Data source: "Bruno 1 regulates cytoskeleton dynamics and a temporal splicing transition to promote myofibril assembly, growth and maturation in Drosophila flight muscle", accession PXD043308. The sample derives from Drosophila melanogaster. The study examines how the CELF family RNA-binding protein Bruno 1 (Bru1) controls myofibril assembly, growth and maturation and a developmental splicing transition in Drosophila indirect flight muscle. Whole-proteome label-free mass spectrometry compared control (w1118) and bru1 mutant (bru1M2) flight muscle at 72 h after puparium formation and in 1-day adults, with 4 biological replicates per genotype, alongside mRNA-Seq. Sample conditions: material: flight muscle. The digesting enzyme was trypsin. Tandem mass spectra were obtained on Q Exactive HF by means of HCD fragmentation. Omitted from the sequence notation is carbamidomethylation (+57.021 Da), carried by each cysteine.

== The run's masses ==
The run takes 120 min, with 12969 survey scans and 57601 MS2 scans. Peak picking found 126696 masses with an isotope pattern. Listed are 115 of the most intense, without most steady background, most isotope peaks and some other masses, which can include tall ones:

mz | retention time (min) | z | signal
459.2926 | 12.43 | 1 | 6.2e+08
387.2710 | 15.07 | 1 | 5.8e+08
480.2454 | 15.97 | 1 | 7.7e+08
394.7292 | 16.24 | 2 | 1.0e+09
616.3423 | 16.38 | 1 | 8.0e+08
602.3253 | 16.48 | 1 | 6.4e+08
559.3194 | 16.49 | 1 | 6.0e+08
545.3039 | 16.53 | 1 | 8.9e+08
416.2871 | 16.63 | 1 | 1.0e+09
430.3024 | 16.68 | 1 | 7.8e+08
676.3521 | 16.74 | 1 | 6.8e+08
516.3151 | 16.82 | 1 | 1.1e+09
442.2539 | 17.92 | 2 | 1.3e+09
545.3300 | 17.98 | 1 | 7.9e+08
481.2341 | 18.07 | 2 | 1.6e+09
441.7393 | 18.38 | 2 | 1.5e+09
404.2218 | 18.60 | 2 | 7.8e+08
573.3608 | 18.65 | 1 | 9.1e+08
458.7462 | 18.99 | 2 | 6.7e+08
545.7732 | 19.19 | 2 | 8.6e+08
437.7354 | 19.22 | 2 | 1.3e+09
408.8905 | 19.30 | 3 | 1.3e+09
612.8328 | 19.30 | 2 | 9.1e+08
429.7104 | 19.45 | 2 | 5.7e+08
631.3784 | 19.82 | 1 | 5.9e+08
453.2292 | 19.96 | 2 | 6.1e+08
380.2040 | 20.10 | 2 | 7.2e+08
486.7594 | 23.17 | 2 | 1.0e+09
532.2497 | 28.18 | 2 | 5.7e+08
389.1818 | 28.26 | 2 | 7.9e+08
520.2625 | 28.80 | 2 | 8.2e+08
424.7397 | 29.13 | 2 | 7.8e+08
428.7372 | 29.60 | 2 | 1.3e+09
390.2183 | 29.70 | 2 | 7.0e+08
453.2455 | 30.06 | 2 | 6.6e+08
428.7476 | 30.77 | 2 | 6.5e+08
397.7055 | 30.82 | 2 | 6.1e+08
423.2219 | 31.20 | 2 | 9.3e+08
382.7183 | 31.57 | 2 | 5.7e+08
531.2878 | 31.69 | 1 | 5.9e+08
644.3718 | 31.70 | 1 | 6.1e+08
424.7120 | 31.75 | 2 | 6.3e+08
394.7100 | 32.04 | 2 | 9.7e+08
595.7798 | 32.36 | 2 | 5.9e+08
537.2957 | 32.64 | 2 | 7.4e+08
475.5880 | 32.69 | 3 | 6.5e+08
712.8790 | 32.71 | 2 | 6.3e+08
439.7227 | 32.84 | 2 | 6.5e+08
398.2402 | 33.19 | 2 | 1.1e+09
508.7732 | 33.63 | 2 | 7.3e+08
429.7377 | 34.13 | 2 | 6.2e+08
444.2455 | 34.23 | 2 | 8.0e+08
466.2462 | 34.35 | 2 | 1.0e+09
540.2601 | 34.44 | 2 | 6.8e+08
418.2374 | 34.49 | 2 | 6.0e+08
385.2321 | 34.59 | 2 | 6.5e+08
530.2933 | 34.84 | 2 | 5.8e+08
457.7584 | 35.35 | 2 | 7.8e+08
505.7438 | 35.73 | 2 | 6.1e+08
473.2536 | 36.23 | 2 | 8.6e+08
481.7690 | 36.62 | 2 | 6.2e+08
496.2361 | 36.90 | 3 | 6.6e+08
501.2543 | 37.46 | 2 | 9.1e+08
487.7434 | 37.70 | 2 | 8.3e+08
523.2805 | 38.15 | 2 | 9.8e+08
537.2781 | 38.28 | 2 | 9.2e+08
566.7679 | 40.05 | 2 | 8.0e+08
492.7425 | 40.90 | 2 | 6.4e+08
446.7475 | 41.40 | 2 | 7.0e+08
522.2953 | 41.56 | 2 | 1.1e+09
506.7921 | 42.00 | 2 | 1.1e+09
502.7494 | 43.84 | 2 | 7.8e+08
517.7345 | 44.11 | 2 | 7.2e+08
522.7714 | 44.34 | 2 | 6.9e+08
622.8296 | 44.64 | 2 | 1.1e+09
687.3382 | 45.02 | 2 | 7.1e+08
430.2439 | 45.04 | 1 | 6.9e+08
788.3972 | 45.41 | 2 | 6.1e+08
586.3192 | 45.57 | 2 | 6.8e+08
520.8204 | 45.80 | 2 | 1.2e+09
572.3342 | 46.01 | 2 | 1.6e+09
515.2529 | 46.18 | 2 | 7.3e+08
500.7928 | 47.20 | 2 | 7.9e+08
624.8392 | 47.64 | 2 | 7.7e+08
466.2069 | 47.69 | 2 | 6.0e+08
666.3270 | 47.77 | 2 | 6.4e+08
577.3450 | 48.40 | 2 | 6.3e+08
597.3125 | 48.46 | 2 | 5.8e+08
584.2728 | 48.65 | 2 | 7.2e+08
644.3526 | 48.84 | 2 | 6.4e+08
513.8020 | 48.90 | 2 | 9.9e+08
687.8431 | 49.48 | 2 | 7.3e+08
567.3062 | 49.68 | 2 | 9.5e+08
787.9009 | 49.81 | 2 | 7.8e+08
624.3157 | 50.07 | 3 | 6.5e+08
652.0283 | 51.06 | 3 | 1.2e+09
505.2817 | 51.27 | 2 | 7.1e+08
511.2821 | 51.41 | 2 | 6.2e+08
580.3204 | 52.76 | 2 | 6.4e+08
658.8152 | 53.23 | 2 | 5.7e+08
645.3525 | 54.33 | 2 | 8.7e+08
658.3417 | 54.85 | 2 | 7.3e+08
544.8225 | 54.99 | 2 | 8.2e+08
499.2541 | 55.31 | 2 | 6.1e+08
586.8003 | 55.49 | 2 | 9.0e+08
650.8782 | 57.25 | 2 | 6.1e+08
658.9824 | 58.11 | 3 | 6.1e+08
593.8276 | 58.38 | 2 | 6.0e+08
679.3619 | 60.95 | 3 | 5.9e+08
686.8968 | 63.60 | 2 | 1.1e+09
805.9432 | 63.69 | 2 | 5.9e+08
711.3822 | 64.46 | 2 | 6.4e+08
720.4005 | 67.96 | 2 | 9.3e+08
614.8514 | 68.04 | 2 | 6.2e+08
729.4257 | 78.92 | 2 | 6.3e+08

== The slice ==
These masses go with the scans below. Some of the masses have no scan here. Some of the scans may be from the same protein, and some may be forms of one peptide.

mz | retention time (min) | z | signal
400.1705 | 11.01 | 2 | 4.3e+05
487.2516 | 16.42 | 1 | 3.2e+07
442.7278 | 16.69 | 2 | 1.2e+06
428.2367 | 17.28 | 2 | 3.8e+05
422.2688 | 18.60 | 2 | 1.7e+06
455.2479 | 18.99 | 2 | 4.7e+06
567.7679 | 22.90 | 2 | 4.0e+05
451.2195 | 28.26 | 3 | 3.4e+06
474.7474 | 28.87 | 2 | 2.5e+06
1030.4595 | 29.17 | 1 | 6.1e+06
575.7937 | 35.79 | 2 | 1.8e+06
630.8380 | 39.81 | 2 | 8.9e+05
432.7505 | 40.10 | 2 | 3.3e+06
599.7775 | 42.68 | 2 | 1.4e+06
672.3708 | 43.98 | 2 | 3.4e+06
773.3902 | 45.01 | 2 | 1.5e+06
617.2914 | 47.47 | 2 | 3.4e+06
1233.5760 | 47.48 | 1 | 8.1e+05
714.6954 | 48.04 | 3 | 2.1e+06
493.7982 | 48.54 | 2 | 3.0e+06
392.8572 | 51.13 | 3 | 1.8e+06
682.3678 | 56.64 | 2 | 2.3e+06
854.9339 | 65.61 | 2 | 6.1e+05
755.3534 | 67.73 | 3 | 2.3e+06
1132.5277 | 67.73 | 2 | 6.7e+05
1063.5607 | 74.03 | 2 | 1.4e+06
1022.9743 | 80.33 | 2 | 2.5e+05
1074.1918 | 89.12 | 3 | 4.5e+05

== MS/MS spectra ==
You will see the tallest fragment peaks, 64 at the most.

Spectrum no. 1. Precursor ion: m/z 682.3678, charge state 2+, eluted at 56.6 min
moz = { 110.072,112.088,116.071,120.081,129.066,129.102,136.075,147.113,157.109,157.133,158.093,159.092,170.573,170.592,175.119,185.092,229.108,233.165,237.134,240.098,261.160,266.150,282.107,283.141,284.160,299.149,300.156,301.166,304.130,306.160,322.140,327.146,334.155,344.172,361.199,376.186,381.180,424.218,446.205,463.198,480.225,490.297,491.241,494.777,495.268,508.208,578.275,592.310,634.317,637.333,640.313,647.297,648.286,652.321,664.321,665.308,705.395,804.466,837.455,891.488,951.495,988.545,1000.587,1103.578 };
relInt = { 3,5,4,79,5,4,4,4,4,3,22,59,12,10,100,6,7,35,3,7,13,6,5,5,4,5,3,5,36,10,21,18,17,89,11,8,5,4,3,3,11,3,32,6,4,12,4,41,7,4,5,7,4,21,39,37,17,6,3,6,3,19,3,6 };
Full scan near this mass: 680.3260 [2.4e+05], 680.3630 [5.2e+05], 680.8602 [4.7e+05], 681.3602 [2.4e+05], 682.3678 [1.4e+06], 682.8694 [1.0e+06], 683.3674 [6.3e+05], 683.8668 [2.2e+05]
Candidate: FLDPSVLPANYK (99%)
What each peak is: [(120.08, "imm F"), (129.10, "y1-H2O"), (136.08, "imm Y"), (147.11, "y1"), (233.17, "a2"), (261.16, "b2"), (266.15, "int(PSV-H2O)"), (283.14, "int(PAN)"), (284.16, "int(PSV)"), (376.19, "b3"), (424.22, "y3"), (446.21, "int(PANY)"), (494.78, "y9^2"), (592.31, "y5"), (705.40, "y6"), (804.47, "y7"), (891.49, "y8"), (988.55, "y9"), (1103.58, "y10")]

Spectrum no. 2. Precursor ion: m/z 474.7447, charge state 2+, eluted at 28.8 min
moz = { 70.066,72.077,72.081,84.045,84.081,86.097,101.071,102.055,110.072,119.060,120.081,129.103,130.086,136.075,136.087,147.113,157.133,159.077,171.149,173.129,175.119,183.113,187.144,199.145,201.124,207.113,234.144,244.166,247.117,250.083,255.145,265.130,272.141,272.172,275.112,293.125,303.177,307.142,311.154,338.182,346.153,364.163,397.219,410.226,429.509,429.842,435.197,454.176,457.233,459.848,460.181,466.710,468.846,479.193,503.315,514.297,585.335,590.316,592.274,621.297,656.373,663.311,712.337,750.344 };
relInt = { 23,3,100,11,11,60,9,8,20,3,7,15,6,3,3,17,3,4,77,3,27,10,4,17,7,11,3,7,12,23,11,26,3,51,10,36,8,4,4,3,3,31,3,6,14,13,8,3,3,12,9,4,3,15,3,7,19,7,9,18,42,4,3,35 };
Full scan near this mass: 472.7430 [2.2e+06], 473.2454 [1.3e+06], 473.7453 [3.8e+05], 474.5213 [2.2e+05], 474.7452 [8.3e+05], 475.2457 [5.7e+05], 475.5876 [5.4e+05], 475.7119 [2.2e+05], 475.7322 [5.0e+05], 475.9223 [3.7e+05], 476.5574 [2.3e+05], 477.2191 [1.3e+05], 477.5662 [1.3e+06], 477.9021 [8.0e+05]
Candidate: VVSAIDGCK (99%)
What each peak is: [(72.08, "imm V"), (84.08, "imm K-NH3"), (86.10, "imm L/I"), (129.10, "y1-H2O"), (130.09, "y1-NH3"), (147.11, "y1"), (159.08, "int(SA)"), (171.15, "a2"), (199.15, "b2"), (307.14, "y2"), (346.15, "y3-H2O"), (364.16, "y3"), (479.19, "y4"), (585.34, "b6"), (592.27, "y5"), (663.31, "y6"), (750.34, "y7")]

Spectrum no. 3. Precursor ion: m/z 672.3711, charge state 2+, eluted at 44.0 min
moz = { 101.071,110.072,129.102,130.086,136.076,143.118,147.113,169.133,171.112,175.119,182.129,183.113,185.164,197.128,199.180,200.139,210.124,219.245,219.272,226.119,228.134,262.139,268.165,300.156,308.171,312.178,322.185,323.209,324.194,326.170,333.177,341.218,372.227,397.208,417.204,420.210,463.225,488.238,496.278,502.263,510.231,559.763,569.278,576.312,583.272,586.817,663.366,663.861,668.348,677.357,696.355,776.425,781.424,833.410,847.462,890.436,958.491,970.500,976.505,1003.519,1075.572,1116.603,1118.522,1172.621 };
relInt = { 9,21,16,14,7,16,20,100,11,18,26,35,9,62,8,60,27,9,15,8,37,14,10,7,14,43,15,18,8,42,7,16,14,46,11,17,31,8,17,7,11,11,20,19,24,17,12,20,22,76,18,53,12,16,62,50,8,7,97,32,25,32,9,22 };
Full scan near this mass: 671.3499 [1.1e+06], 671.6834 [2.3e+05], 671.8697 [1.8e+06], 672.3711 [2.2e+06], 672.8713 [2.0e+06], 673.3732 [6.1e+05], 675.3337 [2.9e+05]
Candidate: QVIIGHLYSADK (99%)
What each peak is: [(101.07, "a1"), (110.07, "imm H"), (129.10, "y1-H2O"), (130.09, "y1-NH3"), (136.08, "imm Y"), (147.11, "y1"), (200.14, "a2"), (210.12, "b2-H2O"), (228.13, "b2"), (262.14, "y2"), (308.17, "int(IGH)"), (323.21, "b3-H2O"), (324.19, "b3-NH3"), (333.18, "y3"), (341.22, "b3"), (372.23, "b7-H2O^2"), (420.21, "y4"), (502.26, "y9^2"), (583.27, "y5"), (663.37, "p-H2O^2"), (663.86, "p-NH3^2"), (696.36, "y6"), (833.41, "y7"), (890.44, "y8"), (1003.52, "y9"), (1116.60, "y10")]

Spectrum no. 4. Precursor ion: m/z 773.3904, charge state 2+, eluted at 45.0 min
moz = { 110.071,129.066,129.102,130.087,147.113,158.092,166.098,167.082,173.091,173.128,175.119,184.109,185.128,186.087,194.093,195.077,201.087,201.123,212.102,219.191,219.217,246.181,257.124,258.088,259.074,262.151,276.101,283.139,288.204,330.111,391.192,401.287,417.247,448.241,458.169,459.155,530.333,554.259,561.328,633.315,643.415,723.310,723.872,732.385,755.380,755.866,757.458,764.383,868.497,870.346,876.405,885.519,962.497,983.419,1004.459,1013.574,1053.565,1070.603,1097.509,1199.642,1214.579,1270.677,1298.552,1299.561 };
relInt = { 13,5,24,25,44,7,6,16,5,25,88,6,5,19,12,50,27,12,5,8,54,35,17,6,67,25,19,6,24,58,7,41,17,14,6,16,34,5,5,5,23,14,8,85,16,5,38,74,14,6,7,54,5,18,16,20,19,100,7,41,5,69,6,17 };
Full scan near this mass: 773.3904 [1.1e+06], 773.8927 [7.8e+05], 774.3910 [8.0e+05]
Candidate: QM(+15.99)AEGQQNLELIR (99%)
What each peak is: [(158.09, "y1-NH3"), (173.09, "int(AE-CO)"), (175.12, "y1"), (186.09, "int(GQ)"), (201.09, "int(AE)"), (212.10, "b2-CH4SO"), (257.12, "int(QQ)"), (258.09, "b2-H2O"), (259.07, "b2-NH3"), (276.10, "b2"), (283.14, "b3-CH4SO"), (288.20, "y2"), (330.11, "b3-NH3"), (401.29, "y3"), (458.17, "b4-H2O"), (459.16, "b4-NH3"), (530.33, "y4"), (643.42, "y5"), (757.46, "y6"), (764.38, "p-H2O^2"), (868.50, "y7-NH3"), (885.52, "y7"), (1013.57, "y8"), (1053.57, "y9-NH3"), (1070.60, "y9"), (1199.64, "y10"), (1270.68, "y11")]

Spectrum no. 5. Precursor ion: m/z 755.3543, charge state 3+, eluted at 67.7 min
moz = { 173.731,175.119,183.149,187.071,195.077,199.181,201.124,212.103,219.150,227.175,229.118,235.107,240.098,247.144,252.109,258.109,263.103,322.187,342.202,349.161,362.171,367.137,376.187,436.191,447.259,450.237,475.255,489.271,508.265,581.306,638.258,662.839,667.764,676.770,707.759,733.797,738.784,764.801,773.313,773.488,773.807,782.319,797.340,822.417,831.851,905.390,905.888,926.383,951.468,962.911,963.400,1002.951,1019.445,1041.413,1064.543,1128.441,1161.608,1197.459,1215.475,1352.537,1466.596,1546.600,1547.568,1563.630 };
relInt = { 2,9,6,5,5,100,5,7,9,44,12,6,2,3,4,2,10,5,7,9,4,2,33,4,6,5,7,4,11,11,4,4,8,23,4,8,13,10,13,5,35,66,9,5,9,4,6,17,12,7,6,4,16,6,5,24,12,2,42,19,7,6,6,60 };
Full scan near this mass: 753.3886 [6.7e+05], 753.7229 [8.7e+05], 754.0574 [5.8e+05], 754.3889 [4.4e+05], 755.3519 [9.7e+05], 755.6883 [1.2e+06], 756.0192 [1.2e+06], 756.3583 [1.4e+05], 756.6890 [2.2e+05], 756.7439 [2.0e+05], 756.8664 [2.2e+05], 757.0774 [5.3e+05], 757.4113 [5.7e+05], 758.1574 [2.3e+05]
Candidate: IILDFVPNHSSDECEWFR (99%)
What each peak is: [(175.12, "y1"), (199.18, "a2"), (201.12, "int(LD-CO)"), (212.10, "int(PN)"), (219.15, "int(FV-CO)"), (227.18, "b2"), (229.12, "int(LD)"), (235.11, "int(DF-CO)"), (247.14, "int(FV)"), (252.11, "int(NH)"), (263.10, "int(DF)"), (322.19, "y2"), (342.20, "int(ILD)"), (349.16, "int(PNH)"), (362.17, "int(DFV)"), (376.19, "int(LDF)"), (436.19, "int(PNHS)"), (475.26, "int(LDFV)"), (489.27, "int(ILDF)"), (508.27, "y3"), (638.26, "int(PNHSSD)"), (667.76, "y10-H2O^2"), (676.77, "y10^2"), (733.80, "y11^2"), (773.31, "y12-H2O^2"), (773.81, "y12-NH3^2"), (782.32, "y12^2"), (797.34, "y5"), (831.85, "y13^2"), (905.39, "y14^2"), (905.89, "y14^2+i"), (926.38, "y6"), (962.91, "y15^2"), (1019.45, "y16^2"), (1041.41, "y7"), (1128.44, "y8"), (1197.46, "y9-H2O"), (1215.48, "y9"), (1352.54, "y10"), (1466.60, "y11"), (1546.60, "y12-NH3"), (1563.63, "y12")]
Probable second peptide in the scan: GEYPLECVLTMAK (2+), giving b2 187.07, y4 450.24, y7 822.42, y8 951.47, y9 1064.54, y10 1161.61

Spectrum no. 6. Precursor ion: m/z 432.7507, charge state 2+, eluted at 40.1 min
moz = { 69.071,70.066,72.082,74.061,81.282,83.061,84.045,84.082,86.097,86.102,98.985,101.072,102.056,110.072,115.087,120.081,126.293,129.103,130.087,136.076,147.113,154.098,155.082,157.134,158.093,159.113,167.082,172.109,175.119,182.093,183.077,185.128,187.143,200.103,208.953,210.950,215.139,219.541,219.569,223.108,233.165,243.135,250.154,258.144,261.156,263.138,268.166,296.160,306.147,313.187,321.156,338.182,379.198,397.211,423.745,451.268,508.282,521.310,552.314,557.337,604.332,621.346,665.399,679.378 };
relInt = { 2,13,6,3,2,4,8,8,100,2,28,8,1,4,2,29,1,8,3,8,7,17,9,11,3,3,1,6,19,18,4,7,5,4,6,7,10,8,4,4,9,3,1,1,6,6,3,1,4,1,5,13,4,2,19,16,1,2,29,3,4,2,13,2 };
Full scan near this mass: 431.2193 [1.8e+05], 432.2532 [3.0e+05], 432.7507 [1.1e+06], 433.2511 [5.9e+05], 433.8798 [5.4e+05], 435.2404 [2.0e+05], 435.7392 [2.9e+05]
Candidate: QAITLYR (99%)
What each peak is: [(74.06, "imm T"), (84.05, "imm Q-NH3"), (86.10, "imm L/I"), (101.07, "a1"), (136.08, "imm Y"), (157.13, "int(AI-CO)"), (158.09, "y1-NH3"), (172.11, "a2"), (175.12, "y1"), (182.09, "b2-H2O"), (183.08, "b2-NH3"), (185.13, "int(AI)"), (187.14, "int(IT-CO)"), (200.10, "b2"), (215.14, "int(IT)"), (296.16, "b3-NH3"), (313.19, "b3"), (321.16, "y2-NH3"), (338.18, "y2"), (397.21, "b4-NH3"), (423.75, "p-H2O^2"), (451.27, "y3"), (552.31, "y4"), (665.40, "y5")]

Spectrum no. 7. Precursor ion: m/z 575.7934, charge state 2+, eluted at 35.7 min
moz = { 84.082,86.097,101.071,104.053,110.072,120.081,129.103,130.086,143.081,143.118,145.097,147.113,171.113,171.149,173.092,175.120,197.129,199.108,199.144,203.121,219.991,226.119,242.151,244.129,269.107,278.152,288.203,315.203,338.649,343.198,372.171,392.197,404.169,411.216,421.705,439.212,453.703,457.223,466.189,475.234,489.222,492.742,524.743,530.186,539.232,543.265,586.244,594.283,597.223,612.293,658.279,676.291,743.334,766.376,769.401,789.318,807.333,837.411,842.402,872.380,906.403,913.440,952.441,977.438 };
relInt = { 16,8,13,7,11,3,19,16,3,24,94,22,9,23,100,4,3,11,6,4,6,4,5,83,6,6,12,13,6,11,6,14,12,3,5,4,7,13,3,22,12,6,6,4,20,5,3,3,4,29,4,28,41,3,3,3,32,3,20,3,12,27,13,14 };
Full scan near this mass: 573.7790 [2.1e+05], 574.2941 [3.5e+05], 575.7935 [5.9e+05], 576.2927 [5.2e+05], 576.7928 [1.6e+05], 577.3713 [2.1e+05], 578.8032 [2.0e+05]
Candidate: VVDASNSSIMK (99%)
What each peak is: [(84.08, "imm K-NH3"), (86.10, "imm L/I"), (104.05, "imm M"), (129.10, "y1-H2O"), (130.09, "y1-NH3"), (147.11, "y1"), (171.15, "a2"), (199.14, "b2"), (278.15, "y2"), (766.38, "y7"), (837.41, "y8"), (952.44, "y9")]

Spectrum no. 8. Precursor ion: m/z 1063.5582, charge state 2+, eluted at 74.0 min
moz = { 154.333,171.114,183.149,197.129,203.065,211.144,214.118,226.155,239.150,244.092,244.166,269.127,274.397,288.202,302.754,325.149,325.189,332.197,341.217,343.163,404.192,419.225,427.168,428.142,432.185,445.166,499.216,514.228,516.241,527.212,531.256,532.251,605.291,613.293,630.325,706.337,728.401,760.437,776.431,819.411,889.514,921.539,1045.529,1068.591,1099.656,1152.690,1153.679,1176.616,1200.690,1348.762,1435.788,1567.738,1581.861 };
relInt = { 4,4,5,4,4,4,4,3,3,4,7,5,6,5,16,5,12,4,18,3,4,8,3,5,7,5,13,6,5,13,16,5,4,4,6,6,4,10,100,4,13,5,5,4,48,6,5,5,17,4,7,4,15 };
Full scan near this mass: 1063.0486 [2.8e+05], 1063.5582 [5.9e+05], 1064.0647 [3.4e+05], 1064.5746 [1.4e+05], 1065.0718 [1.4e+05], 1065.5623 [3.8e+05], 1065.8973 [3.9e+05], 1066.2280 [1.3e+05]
Candidate: SDANGVFSFTPIIPGNYVVK at M+1 (90%)
What each peak is: [(183.15, "int(PI-CO)"), (203.07, "b2"), (211.14, "int(PI)"), (428.14, "b5-NH3"), (432.19, "int(PGNY)"), (445.17, "b5"), (527.21, "b6-NH3"), (531.26, "int(PGNYV)"), (630.33, "int(PGNYVV)"), (776.43, "y7"), (889.51, "y8"), (1099.66, "y10"), (1200.69, "y11"), (1581.86, "y14")]

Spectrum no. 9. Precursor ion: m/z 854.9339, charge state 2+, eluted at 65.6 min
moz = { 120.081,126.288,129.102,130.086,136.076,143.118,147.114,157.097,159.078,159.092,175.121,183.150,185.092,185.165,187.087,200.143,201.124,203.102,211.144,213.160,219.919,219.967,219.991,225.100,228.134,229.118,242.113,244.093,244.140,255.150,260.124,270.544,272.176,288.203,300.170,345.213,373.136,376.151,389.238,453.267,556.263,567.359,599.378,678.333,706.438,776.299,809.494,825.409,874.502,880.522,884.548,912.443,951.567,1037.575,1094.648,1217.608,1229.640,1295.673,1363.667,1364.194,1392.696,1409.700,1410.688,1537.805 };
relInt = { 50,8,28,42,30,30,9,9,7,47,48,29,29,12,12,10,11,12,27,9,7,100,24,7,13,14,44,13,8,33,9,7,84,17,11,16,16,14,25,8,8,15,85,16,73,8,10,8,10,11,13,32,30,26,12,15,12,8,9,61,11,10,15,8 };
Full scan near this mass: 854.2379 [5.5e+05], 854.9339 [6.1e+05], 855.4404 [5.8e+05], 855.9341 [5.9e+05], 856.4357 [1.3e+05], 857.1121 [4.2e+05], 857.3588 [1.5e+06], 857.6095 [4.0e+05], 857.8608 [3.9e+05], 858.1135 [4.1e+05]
Candidate: WINEEYFQPIIEK (99%)
What each peak is: [(120.08, "imm F"), (129.10, "y1-H2O"), (130.09, "y1-NH3"), (136.08, "imm Y"), (147.11, "y1"), (159.09, "imm W"), (272.18, "a2"), (300.17, "b2"), (373.14, "int(NEE)"), (389.24, "y3"), (599.38, "y5"), (874.50, "y7"), (1037.58, "y8"), (1295.67, "y10"), (1409.70, "y11")]

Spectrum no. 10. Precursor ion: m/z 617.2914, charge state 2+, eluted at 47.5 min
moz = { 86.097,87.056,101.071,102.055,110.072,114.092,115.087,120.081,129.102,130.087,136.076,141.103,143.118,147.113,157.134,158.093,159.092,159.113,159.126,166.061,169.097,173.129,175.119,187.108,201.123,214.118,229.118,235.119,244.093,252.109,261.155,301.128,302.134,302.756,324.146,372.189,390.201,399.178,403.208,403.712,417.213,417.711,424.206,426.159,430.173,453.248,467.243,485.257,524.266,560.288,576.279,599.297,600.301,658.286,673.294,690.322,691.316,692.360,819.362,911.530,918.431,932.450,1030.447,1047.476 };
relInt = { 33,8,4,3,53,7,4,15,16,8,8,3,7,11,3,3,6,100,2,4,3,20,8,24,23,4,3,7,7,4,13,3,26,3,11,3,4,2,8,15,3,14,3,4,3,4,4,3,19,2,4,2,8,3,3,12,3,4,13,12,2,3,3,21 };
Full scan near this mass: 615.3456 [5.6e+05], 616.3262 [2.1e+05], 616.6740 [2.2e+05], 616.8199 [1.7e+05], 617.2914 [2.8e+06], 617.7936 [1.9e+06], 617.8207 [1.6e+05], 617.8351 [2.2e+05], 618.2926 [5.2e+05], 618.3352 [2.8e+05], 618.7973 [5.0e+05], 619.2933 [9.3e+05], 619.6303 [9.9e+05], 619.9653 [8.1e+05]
Candidate: SVDIENWENK (99%)
What each peak is: [(86.10, "imm L/I"), (87.06, "imm N"), (102.06, "imm E"), (129.10, "y1-H2O"), (130.09, "y1-NH3"), (147.11, "y1"), (159.09, "imm W"), (159.11, "a2"), (169.10, "b2-H2O"), (187.11, "b2"), (201.12, "int(DI-CO)"), (229.12, "int(DI)"), (244.09, "int(EN)"), (261.16, "y2"), (301.13, "int(NW)"), (302.13, "b3"), (372.19, "y3-H2O"), (390.20, "y3"), (430.17, "int(ENW)"), (576.28, "y4"), (673.29, "y5-NH3"), (690.32, "y5"), (819.36, "y6"), (932.45, "y7"), (1030.45, "y8-NH3"), (1047.48, "y8")]

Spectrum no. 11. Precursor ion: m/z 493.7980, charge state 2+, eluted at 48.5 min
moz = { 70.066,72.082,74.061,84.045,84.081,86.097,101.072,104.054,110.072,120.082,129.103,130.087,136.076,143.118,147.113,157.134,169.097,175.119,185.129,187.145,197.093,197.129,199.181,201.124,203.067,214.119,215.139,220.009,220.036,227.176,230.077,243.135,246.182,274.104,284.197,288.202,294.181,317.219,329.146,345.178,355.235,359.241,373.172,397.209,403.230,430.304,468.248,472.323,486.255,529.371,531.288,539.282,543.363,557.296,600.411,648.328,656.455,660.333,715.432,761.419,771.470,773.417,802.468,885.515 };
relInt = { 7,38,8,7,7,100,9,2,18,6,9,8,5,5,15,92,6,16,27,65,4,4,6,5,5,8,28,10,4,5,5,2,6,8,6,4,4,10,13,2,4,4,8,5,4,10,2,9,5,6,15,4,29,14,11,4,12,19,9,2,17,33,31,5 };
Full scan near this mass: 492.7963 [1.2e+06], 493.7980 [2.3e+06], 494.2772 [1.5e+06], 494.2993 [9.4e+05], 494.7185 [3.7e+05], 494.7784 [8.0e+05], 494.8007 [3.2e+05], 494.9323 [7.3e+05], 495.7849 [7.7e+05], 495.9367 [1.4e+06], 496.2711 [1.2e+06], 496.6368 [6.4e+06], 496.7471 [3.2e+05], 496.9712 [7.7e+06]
Candidate: ALSDAVLAVK (99%)
What each peak is: [(72.08, "imm V"), (84.08, "imm K-NH3"), (86.10, "imm L/I"), (129.10, "y1-H2O"), (130.09, "y1-NH3"), (147.11, "y1"), (157.13, "a2"), (185.13, "b2"), (201.12, "int(LS)"), (203.07, "int(SD)"), (246.18, "y2"), (274.10, "int(SDA)"), (284.20, "int(AVL)"), (317.22, "y3"), (355.24, "int(AVLA)"), (373.17, "int(SDAV)"), (430.30, "y4"), (529.37, "y5"), (539.28, "b6-H2O"), (557.30, "b6"), (600.41, "y6"), (715.43, "y7"), (802.47, "y8")]
Probable second peptide in the scan: VNDIALAIR (2+), giving y1 175.12, b2 214.12, y2 288.20, b3 329.15, y3 359.24, y4 472.32, y5 543.36, y7 771.47, y8 885.52

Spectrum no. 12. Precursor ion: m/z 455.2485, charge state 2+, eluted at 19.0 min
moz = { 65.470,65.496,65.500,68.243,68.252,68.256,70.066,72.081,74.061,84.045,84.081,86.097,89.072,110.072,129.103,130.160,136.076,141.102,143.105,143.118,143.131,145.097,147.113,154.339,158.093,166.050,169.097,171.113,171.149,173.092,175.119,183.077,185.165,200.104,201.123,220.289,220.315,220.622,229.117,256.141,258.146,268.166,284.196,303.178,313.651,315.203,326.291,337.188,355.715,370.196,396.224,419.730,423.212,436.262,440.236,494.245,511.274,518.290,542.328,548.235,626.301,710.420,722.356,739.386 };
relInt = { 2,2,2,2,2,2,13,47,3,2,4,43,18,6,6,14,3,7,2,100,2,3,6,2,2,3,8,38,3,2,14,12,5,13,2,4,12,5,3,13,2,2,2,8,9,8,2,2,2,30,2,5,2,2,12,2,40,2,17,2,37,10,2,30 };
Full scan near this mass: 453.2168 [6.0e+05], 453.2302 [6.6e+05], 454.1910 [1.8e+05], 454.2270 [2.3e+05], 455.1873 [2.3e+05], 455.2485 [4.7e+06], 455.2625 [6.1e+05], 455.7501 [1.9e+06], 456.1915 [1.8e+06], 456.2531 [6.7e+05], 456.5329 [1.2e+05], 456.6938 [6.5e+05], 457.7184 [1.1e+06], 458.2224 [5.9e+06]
Candidate: AVLDAHQR (99%)
What each peak is: [(72.08, "imm V"), (84.05, "imm Q-NH3"), (86.10, "imm L/I"), (110.07, "imm H"), (143.12, "a2"), (158.09, "y1-NH3"), (171.11, "b2"), (175.12, "y1"), (201.12, "int(LD-CO)"), (229.12, "int(LD)"), (256.14, "y4^2"), (284.20, "b3"), (303.18, "y2"), (313.65, "y5^2"), (370.20, "y6^2"), (419.73, "y7^2"), (423.21, "y3-NH3"), (440.24, "y3"), (494.25, "y4-NH3"), (511.27, "y4"), (626.30, "y5"), (722.36, "y6-NH3"), (739.39, "y6")]

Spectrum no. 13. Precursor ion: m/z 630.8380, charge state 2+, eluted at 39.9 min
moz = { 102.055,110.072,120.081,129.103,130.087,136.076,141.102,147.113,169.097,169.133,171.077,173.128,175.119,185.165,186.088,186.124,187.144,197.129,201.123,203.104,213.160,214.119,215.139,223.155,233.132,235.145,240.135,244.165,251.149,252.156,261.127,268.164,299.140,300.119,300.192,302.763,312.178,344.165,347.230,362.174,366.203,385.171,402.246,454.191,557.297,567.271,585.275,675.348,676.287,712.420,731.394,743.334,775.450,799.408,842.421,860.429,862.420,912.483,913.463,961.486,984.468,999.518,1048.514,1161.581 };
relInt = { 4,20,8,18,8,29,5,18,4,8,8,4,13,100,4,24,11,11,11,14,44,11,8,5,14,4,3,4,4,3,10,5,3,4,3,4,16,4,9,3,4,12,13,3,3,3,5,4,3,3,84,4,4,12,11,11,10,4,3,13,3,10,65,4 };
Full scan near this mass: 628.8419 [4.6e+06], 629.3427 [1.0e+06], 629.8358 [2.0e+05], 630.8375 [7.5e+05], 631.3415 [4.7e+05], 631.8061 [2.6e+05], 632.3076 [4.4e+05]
Candidate: VLSTEPTADSIK (99%)
What each peak is: [(102.06, "imm E"), (129.10, "y1-H2O"), (130.09, "y1-NH3"), (147.11, "y1"), (173.13, "int(LS-CO)"), (185.17, "a2"), (201.12, "int(LS)"), (213.16, "b2"), (300.19, "b3"), (347.23, "y3"), (366.20, "y7^2"), (385.17, "int(PTAD)"), (731.39, "y7"), (842.42, "y8-H2O"), (860.43, "y8"), (961.49, "y9"), (1048.51, "y10")]

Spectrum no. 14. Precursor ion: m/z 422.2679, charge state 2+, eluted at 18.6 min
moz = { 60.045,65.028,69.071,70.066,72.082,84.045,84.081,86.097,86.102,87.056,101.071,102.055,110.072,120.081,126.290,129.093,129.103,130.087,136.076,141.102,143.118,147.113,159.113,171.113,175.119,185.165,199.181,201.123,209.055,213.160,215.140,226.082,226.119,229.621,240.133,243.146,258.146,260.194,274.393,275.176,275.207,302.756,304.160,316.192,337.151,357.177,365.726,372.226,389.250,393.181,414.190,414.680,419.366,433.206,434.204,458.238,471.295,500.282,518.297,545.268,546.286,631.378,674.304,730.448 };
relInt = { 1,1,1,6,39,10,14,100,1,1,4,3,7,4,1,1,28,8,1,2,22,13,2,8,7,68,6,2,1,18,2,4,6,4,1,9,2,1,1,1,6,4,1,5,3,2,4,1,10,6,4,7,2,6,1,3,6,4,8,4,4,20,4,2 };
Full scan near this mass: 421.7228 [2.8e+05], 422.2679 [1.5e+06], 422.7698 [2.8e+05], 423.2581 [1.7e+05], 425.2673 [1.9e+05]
Candidate: LVIENKK (99%)
What each peak is: [(72.08, "imm V"), (84.05, "imm E-H2O"), (84.08, "imm K-NH3"), (86.10, "imm L/I"), (87.06, "imm N"), (102.06, "imm E"), (129.10, "y1-H2O"), (130.09, "y1-NH3"), (147.11, "y1"), (185.17, "a2"), (213.16, "b2"), (243.15, "int(NK)"), (275.21, "y2"), (316.19, "y5^2"), (357.18, "int(IEN)"), (365.73, "y6^2"), (372.23, "y3-NH3"), (389.25, "y3"), (500.28, "y4-H2O"), (518.30, "y4"), (631.38, "y5"), (730.45, "y6")]

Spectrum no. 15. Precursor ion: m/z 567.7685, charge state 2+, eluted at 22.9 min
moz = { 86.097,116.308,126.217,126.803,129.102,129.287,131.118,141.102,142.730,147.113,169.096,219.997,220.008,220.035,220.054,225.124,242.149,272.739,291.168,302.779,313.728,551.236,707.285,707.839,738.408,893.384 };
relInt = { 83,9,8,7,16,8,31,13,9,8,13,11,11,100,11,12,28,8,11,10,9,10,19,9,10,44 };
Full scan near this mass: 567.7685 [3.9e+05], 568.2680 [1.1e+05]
Candidate: LQSVGDEDGSK (90%)
What each peak is: [(86.10, "imm L/I"), (129.10, "y1-H2O"), (147.11, "y1"), (225.12, "b2-NH3"), (242.15, "b2"), (291.17, "y3"), (707.29, "y7"), (893.38, "y9")]

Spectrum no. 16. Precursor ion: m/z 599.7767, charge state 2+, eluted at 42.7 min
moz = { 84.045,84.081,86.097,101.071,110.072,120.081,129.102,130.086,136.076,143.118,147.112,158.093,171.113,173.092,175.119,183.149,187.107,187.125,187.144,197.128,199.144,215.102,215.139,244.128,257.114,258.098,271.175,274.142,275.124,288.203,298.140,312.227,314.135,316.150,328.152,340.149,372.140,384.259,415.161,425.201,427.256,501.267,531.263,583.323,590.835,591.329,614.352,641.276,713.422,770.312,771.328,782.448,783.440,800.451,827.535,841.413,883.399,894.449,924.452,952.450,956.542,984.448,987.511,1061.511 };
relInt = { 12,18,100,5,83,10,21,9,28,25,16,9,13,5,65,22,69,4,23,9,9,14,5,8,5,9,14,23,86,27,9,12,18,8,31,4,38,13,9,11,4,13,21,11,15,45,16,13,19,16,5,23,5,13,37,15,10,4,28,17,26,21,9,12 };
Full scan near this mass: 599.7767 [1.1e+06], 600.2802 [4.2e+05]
Candidate: DVTLESEYDK (99%)
What each peak is: [(84.05, "imm E-H2O"), (84.08, "imm K-NH3"), (86.10, "imm L/I"), (129.10, "y1-H2O"), (130.09, "y1-NH3"), (136.08, "imm Y"), (147.11, "y1"), (187.11, "a2"), (215.10, "b2"), (244.13, "y2-H2O"), (298.14, "b3-H2O"), (316.15, "b3"), (425.20, "y3"), (641.28, "y5"), (770.31, "y6"), (883.40, "y7"), (984.45, "y8")]

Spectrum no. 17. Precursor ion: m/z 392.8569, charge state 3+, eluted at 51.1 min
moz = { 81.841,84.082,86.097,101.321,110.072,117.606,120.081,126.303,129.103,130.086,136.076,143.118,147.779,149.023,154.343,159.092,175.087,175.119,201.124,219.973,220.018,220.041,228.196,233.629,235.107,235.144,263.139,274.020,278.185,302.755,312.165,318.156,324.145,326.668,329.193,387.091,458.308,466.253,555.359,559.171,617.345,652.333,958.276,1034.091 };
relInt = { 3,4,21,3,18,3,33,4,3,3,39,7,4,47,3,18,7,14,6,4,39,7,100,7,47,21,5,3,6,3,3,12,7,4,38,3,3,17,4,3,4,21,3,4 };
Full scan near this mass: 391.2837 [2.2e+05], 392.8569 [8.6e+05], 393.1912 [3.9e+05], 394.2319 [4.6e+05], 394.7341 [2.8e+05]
Candidate: DFYVWHPGR (95%)
What each peak is: [(110.07, "imm H"), (120.08, "imm F"), (136.08, "imm Y"), (159.09, "imm W"), (175.12, "y1"), (233.63, "y4^2"), (235.11, "a2"), (235.14, "int(YV-CO)"), (263.14, "int(YV)"), (312.17, "y3-NH3"), (318.16, "y5-NH3^2"), (324.15, "int(WH)"), (326.67, "y5^2"), (329.19, "y3"), (466.25, "y4"), (652.33, "y5")]

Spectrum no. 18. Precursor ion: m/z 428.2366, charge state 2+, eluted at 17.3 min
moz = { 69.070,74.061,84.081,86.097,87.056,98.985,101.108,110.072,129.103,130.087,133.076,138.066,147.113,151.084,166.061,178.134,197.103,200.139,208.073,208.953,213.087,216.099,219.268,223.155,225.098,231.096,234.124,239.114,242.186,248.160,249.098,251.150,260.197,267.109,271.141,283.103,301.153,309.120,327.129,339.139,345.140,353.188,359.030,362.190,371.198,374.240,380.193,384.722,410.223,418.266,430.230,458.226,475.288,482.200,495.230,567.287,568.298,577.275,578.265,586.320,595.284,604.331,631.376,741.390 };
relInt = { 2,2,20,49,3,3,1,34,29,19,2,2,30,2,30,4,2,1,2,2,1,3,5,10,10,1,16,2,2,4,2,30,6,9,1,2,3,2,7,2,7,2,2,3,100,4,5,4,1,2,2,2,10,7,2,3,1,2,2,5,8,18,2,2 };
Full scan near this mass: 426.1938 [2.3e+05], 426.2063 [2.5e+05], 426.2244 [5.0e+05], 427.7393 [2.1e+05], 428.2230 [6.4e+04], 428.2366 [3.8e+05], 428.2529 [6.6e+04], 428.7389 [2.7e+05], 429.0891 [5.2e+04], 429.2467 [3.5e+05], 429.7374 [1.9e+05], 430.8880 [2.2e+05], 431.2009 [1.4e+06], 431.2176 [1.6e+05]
Candidate: SHNVGLTK (99%)
What each peak is: [(74.06, "imm T"), (84.08, "imm K-NH3"), (86.10, "imm L/I"), (87.06, "imm N"), (101.11, "imm K"), (110.07, "imm H"), (129.10, "y1-H2O"), (130.09, "y1-NH3"), (147.11, "y1"), (197.10, "a2"), (225.10, "b2"), (239.11, "b5-H2O^2"), (248.16, "y2"), (271.14, "int(NVG)"), (339.14, "b3"), (384.72, "y7^2"), (418.27, "y4"), (495.23, "b5"), (631.38, "y6")]

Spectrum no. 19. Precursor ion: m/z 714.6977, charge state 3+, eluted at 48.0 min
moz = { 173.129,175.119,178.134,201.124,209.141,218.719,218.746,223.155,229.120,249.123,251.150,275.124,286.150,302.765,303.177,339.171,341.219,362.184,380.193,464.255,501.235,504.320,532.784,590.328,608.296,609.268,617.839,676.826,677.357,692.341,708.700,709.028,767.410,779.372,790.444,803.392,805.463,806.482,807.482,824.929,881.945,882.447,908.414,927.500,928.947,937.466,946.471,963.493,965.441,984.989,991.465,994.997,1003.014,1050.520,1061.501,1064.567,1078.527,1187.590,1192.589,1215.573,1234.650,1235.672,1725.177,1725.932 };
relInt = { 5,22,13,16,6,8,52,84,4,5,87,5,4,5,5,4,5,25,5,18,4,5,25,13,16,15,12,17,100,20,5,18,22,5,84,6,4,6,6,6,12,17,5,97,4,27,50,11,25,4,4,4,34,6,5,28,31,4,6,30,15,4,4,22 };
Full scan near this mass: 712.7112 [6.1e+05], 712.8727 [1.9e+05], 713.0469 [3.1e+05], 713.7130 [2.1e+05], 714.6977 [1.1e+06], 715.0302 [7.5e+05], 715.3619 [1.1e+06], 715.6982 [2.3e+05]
Candidate: HLENDGLEGLHHISSSLQR (99%)
What each peak is: [(173.13, "int(IS-CO)"), (175.12, "y1"), (201.12, "int(IS)"), (223.16, "a2"), (251.15, "b2"), (275.12, "int(HH)"), (286.15, "y2-NH3"), (303.18, "y2"), (362.18, "b3-H2O"), (380.19, "b3"), (464.26, "y8^2"), (532.78, "y9^2"), (590.33, "y5"), (608.30, "b11^2"), (609.27, "b5"), (617.84, "y11^2"), (676.83, "b12^2"), (677.36, "y6"), (708.70, "p-H2O^3"), (709.03, "p-NH3^3"), (767.41, "y14^2"), (779.37, "b7"), (790.44, "y7"), (824.93, "y15^2"), (881.95, "y16^2"), (882.45, "y16^2+i"), (908.41, "b8"), (927.50, "y8"), (937.47, "y17-H2O^2"), (946.47, "y17^2"), (965.44, "b9"), (1003.01, "y18^2"), (1050.52, "a10"), (1061.50, "b10-NH3"), (1064.57, "y9"), (1078.53, "b10"), (1187.59, "a11"), (1215.57, "b11"), (1234.65, "y11")]

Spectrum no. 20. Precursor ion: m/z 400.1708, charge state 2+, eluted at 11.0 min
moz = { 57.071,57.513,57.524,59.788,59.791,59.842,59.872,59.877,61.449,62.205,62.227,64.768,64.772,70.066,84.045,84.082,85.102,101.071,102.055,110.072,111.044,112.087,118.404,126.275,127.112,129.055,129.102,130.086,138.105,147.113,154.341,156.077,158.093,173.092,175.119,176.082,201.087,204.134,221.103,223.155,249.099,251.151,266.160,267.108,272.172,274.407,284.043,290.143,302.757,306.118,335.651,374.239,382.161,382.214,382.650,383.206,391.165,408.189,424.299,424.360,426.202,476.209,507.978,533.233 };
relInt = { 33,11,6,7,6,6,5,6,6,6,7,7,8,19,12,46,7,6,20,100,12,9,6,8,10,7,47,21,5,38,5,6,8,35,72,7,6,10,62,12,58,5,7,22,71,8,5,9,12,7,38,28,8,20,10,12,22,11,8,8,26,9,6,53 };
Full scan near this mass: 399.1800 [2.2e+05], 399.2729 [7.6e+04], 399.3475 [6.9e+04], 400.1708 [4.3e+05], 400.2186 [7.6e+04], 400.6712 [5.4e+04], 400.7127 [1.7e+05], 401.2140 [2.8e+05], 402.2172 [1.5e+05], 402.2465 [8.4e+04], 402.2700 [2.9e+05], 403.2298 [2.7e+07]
Candidate: EHGGEDR (80%)
What each peak is: [(84.05, "imm E-H2O"), (102.06, "a1"), (110.07, "imm H"), (112.09, "imm R-NH3"), (158.09, "y1-NH3"), (175.12, "y1"), (249.10, "b2-H2O"), (267.11, "b2"), (290.14, "y2"), (306.12, "b3-H2O"), (335.65, "y6^2"), (391.17, "p-H2O^2"), (476.21, "y4"), (533.23, "y5")]

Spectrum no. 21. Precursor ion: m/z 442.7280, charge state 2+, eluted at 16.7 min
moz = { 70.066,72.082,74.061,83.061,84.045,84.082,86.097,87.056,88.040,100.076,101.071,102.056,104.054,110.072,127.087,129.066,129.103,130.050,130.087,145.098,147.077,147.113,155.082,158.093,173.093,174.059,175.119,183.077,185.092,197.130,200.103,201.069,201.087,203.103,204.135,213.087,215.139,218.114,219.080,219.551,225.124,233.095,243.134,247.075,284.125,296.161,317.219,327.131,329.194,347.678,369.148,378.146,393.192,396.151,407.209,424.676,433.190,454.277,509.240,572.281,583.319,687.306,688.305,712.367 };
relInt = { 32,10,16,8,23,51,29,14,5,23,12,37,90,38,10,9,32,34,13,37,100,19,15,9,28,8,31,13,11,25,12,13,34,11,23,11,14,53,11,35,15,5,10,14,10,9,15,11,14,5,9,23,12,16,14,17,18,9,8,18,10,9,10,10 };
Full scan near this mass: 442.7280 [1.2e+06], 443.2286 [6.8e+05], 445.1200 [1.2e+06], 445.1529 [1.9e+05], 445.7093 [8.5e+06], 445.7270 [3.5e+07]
Candidate: ATEEHIGK (99%)
What each peak is: [(74.06, "imm T"), (84.05, "imm E-H2O"), (84.08, "imm K-NH3"), (86.10, "imm L/I"), (102.06, "imm E"), (110.07, "imm H"), (129.10, "y1-H2O"), (130.09, "y1-NH3"), (145.10, "a2"), (147.11, "y1"), (155.08, "b2-H2O"), (173.09, "b2"), (204.14, "y2"), (284.13, "b3-H2O"), (317.22, "y3"), (347.68, "y6-H2O^2"), (396.15, "int(EEH)"), (407.21, "y7^2"), (454.28, "y4"), (583.32, "y5"), (712.37, "y6")]

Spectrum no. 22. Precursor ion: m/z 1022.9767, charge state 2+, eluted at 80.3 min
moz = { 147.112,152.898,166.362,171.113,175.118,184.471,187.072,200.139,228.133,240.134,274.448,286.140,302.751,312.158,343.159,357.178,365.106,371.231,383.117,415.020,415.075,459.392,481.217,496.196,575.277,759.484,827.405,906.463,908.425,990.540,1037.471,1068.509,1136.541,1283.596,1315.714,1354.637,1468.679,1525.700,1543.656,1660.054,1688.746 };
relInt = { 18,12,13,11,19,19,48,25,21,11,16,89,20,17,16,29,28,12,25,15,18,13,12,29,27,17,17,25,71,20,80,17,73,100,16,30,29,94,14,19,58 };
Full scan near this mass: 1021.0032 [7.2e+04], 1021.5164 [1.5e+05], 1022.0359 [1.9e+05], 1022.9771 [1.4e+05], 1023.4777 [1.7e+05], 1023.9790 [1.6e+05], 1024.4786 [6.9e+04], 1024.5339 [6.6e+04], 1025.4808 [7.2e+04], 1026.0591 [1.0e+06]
Candidate: GEVAYGNAFVEWFAEEAR (99%)
What each peak is: [(171.11, "int(VA)"), (175.12, "y1"), (187.07, "b2"), (286.14, "b3"), (357.18, "b4"), (575.28, "y5"), (908.43, "y7"), (1037.47, "y8"), (1136.54, "y9"), (1283.60, "y10"), (1354.64, "y11"), (1468.68, "y12"), (1525.70, "y13"), (1688.75, "y14")]

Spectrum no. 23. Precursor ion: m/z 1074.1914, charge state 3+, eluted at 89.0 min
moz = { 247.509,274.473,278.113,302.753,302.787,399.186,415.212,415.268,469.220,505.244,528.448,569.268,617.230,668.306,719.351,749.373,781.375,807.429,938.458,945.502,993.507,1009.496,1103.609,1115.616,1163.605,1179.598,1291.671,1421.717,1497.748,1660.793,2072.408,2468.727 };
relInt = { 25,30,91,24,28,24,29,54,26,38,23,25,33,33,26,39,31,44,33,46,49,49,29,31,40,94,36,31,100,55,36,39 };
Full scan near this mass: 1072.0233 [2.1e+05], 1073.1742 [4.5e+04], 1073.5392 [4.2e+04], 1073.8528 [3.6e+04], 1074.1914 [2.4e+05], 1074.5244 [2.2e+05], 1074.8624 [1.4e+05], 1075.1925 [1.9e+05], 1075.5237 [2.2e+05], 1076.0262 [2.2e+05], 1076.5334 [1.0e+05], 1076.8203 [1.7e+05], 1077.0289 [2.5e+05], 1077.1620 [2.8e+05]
Candidate: unknown

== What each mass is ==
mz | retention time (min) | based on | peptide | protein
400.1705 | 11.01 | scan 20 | EHGGEDR (uncertain) | Mal-A5, if the peptide is right
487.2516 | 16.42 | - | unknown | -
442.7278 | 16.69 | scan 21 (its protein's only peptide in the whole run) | ATEEHIGK | par-1 (rests on one peptide)
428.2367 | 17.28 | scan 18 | SHNVGLTK | FI04003p (B9EQR0)
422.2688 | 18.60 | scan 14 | LVIENKK | bcn92
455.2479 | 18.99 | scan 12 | AVLDAHQR | Mal-A5
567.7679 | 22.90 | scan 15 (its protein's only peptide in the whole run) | LQSVGDEDGSK | Signal recognition particle receptor subunit beta (Q6IDG2) (rests on one peptide)
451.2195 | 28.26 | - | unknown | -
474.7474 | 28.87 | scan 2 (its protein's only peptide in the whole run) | VVSAIDGCK | Srp68 (rests on one peptide)
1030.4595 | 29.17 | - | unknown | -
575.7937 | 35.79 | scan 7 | VVDASNSSIMK | IP03290p1 (K7SMK4)
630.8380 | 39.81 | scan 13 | VLSTEPTADSIK | FI04003p (B9EQR0)
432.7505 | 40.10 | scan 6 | QAITLYR | bcn92
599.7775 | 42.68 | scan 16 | DVTLESEYDK | Cytochrome c oxidase assembly protein COX16 homolog, mitochondrial (Q29QH7)
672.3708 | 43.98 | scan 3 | QVIIGHLYSADK | bcn92
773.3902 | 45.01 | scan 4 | QM(+15.99)AEGQQNLELIR | bcn92
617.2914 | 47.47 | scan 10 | SVDIENWENK | Cytochrome c oxidase assembly protein COX16 homolog, mitochondrial (Q29QH7)
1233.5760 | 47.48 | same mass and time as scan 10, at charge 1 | SVDIENWENK | Cytochrome c oxidase assembly protein COX16 homolog, mitochondrial (Q29QH7)
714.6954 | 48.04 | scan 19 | HLENDGLEGLHHISSSLQR | IP03290p1 (K7SMK4)
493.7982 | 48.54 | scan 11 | ALSDAVLAVK | Mal-A5
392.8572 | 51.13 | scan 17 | DFYVWHPGR | Mal-A5
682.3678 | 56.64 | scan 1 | FLDPSVLPANYK | MIP26555p1 (Q9VM12)
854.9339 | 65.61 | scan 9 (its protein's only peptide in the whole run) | WINEEYFQPIIEK | FI19804p1 (I0E2K0) (rests on one peptide)
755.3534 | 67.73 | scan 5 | IILDFVPNHSSDECEWFR | Mal-A5
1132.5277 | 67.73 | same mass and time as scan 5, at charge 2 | IILDFVPNHSSDECEWFR | Mal-A5
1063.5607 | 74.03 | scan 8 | SDANGVFSFTPIIPGNYVVK at M+1 | FI04003p (B9EQR0)
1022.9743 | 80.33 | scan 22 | GEVAYGNAFVEWFAEEAR | Ssadh
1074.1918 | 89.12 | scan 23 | unknown | -

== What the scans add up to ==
- Scans 3, 4, 6 and 14: 4 peptides of LYR motif-containing protein 4 homolog (bcn92, O46098). These scans cover residues 6-12, 53-65 and 67-85 of its 92 residues.
- Scans 5, 11, 12 and 17: 4 peptides of alpha-glucosidase (Mal-A5, Q5U124). These scans cover residues 134-151, 162-170, 295-302 and 517-526 of its 630 residues. Scan 20 may belong here too.
- Scans 7 and 19: 2 peptides of IP03290p1 (CG10731-RA, K7SMK4). These scans cover residues 99-109 and 131-149 of its 215 residues.
- Scans 8, 13 and 18: 3 peptides of FI04003p (CG1371-RA, B9EQR0). These scans cover residues 153-172, 409-416 and 664-675 of its 1200 residues.
- Scans 10 and 16: 2 peptides of Cytochrome c oxidase assembly protein COX16 homolog, mitochondrial (Q29QH7). These scans cover residues 68-77 and 80-89 of its 107 residues.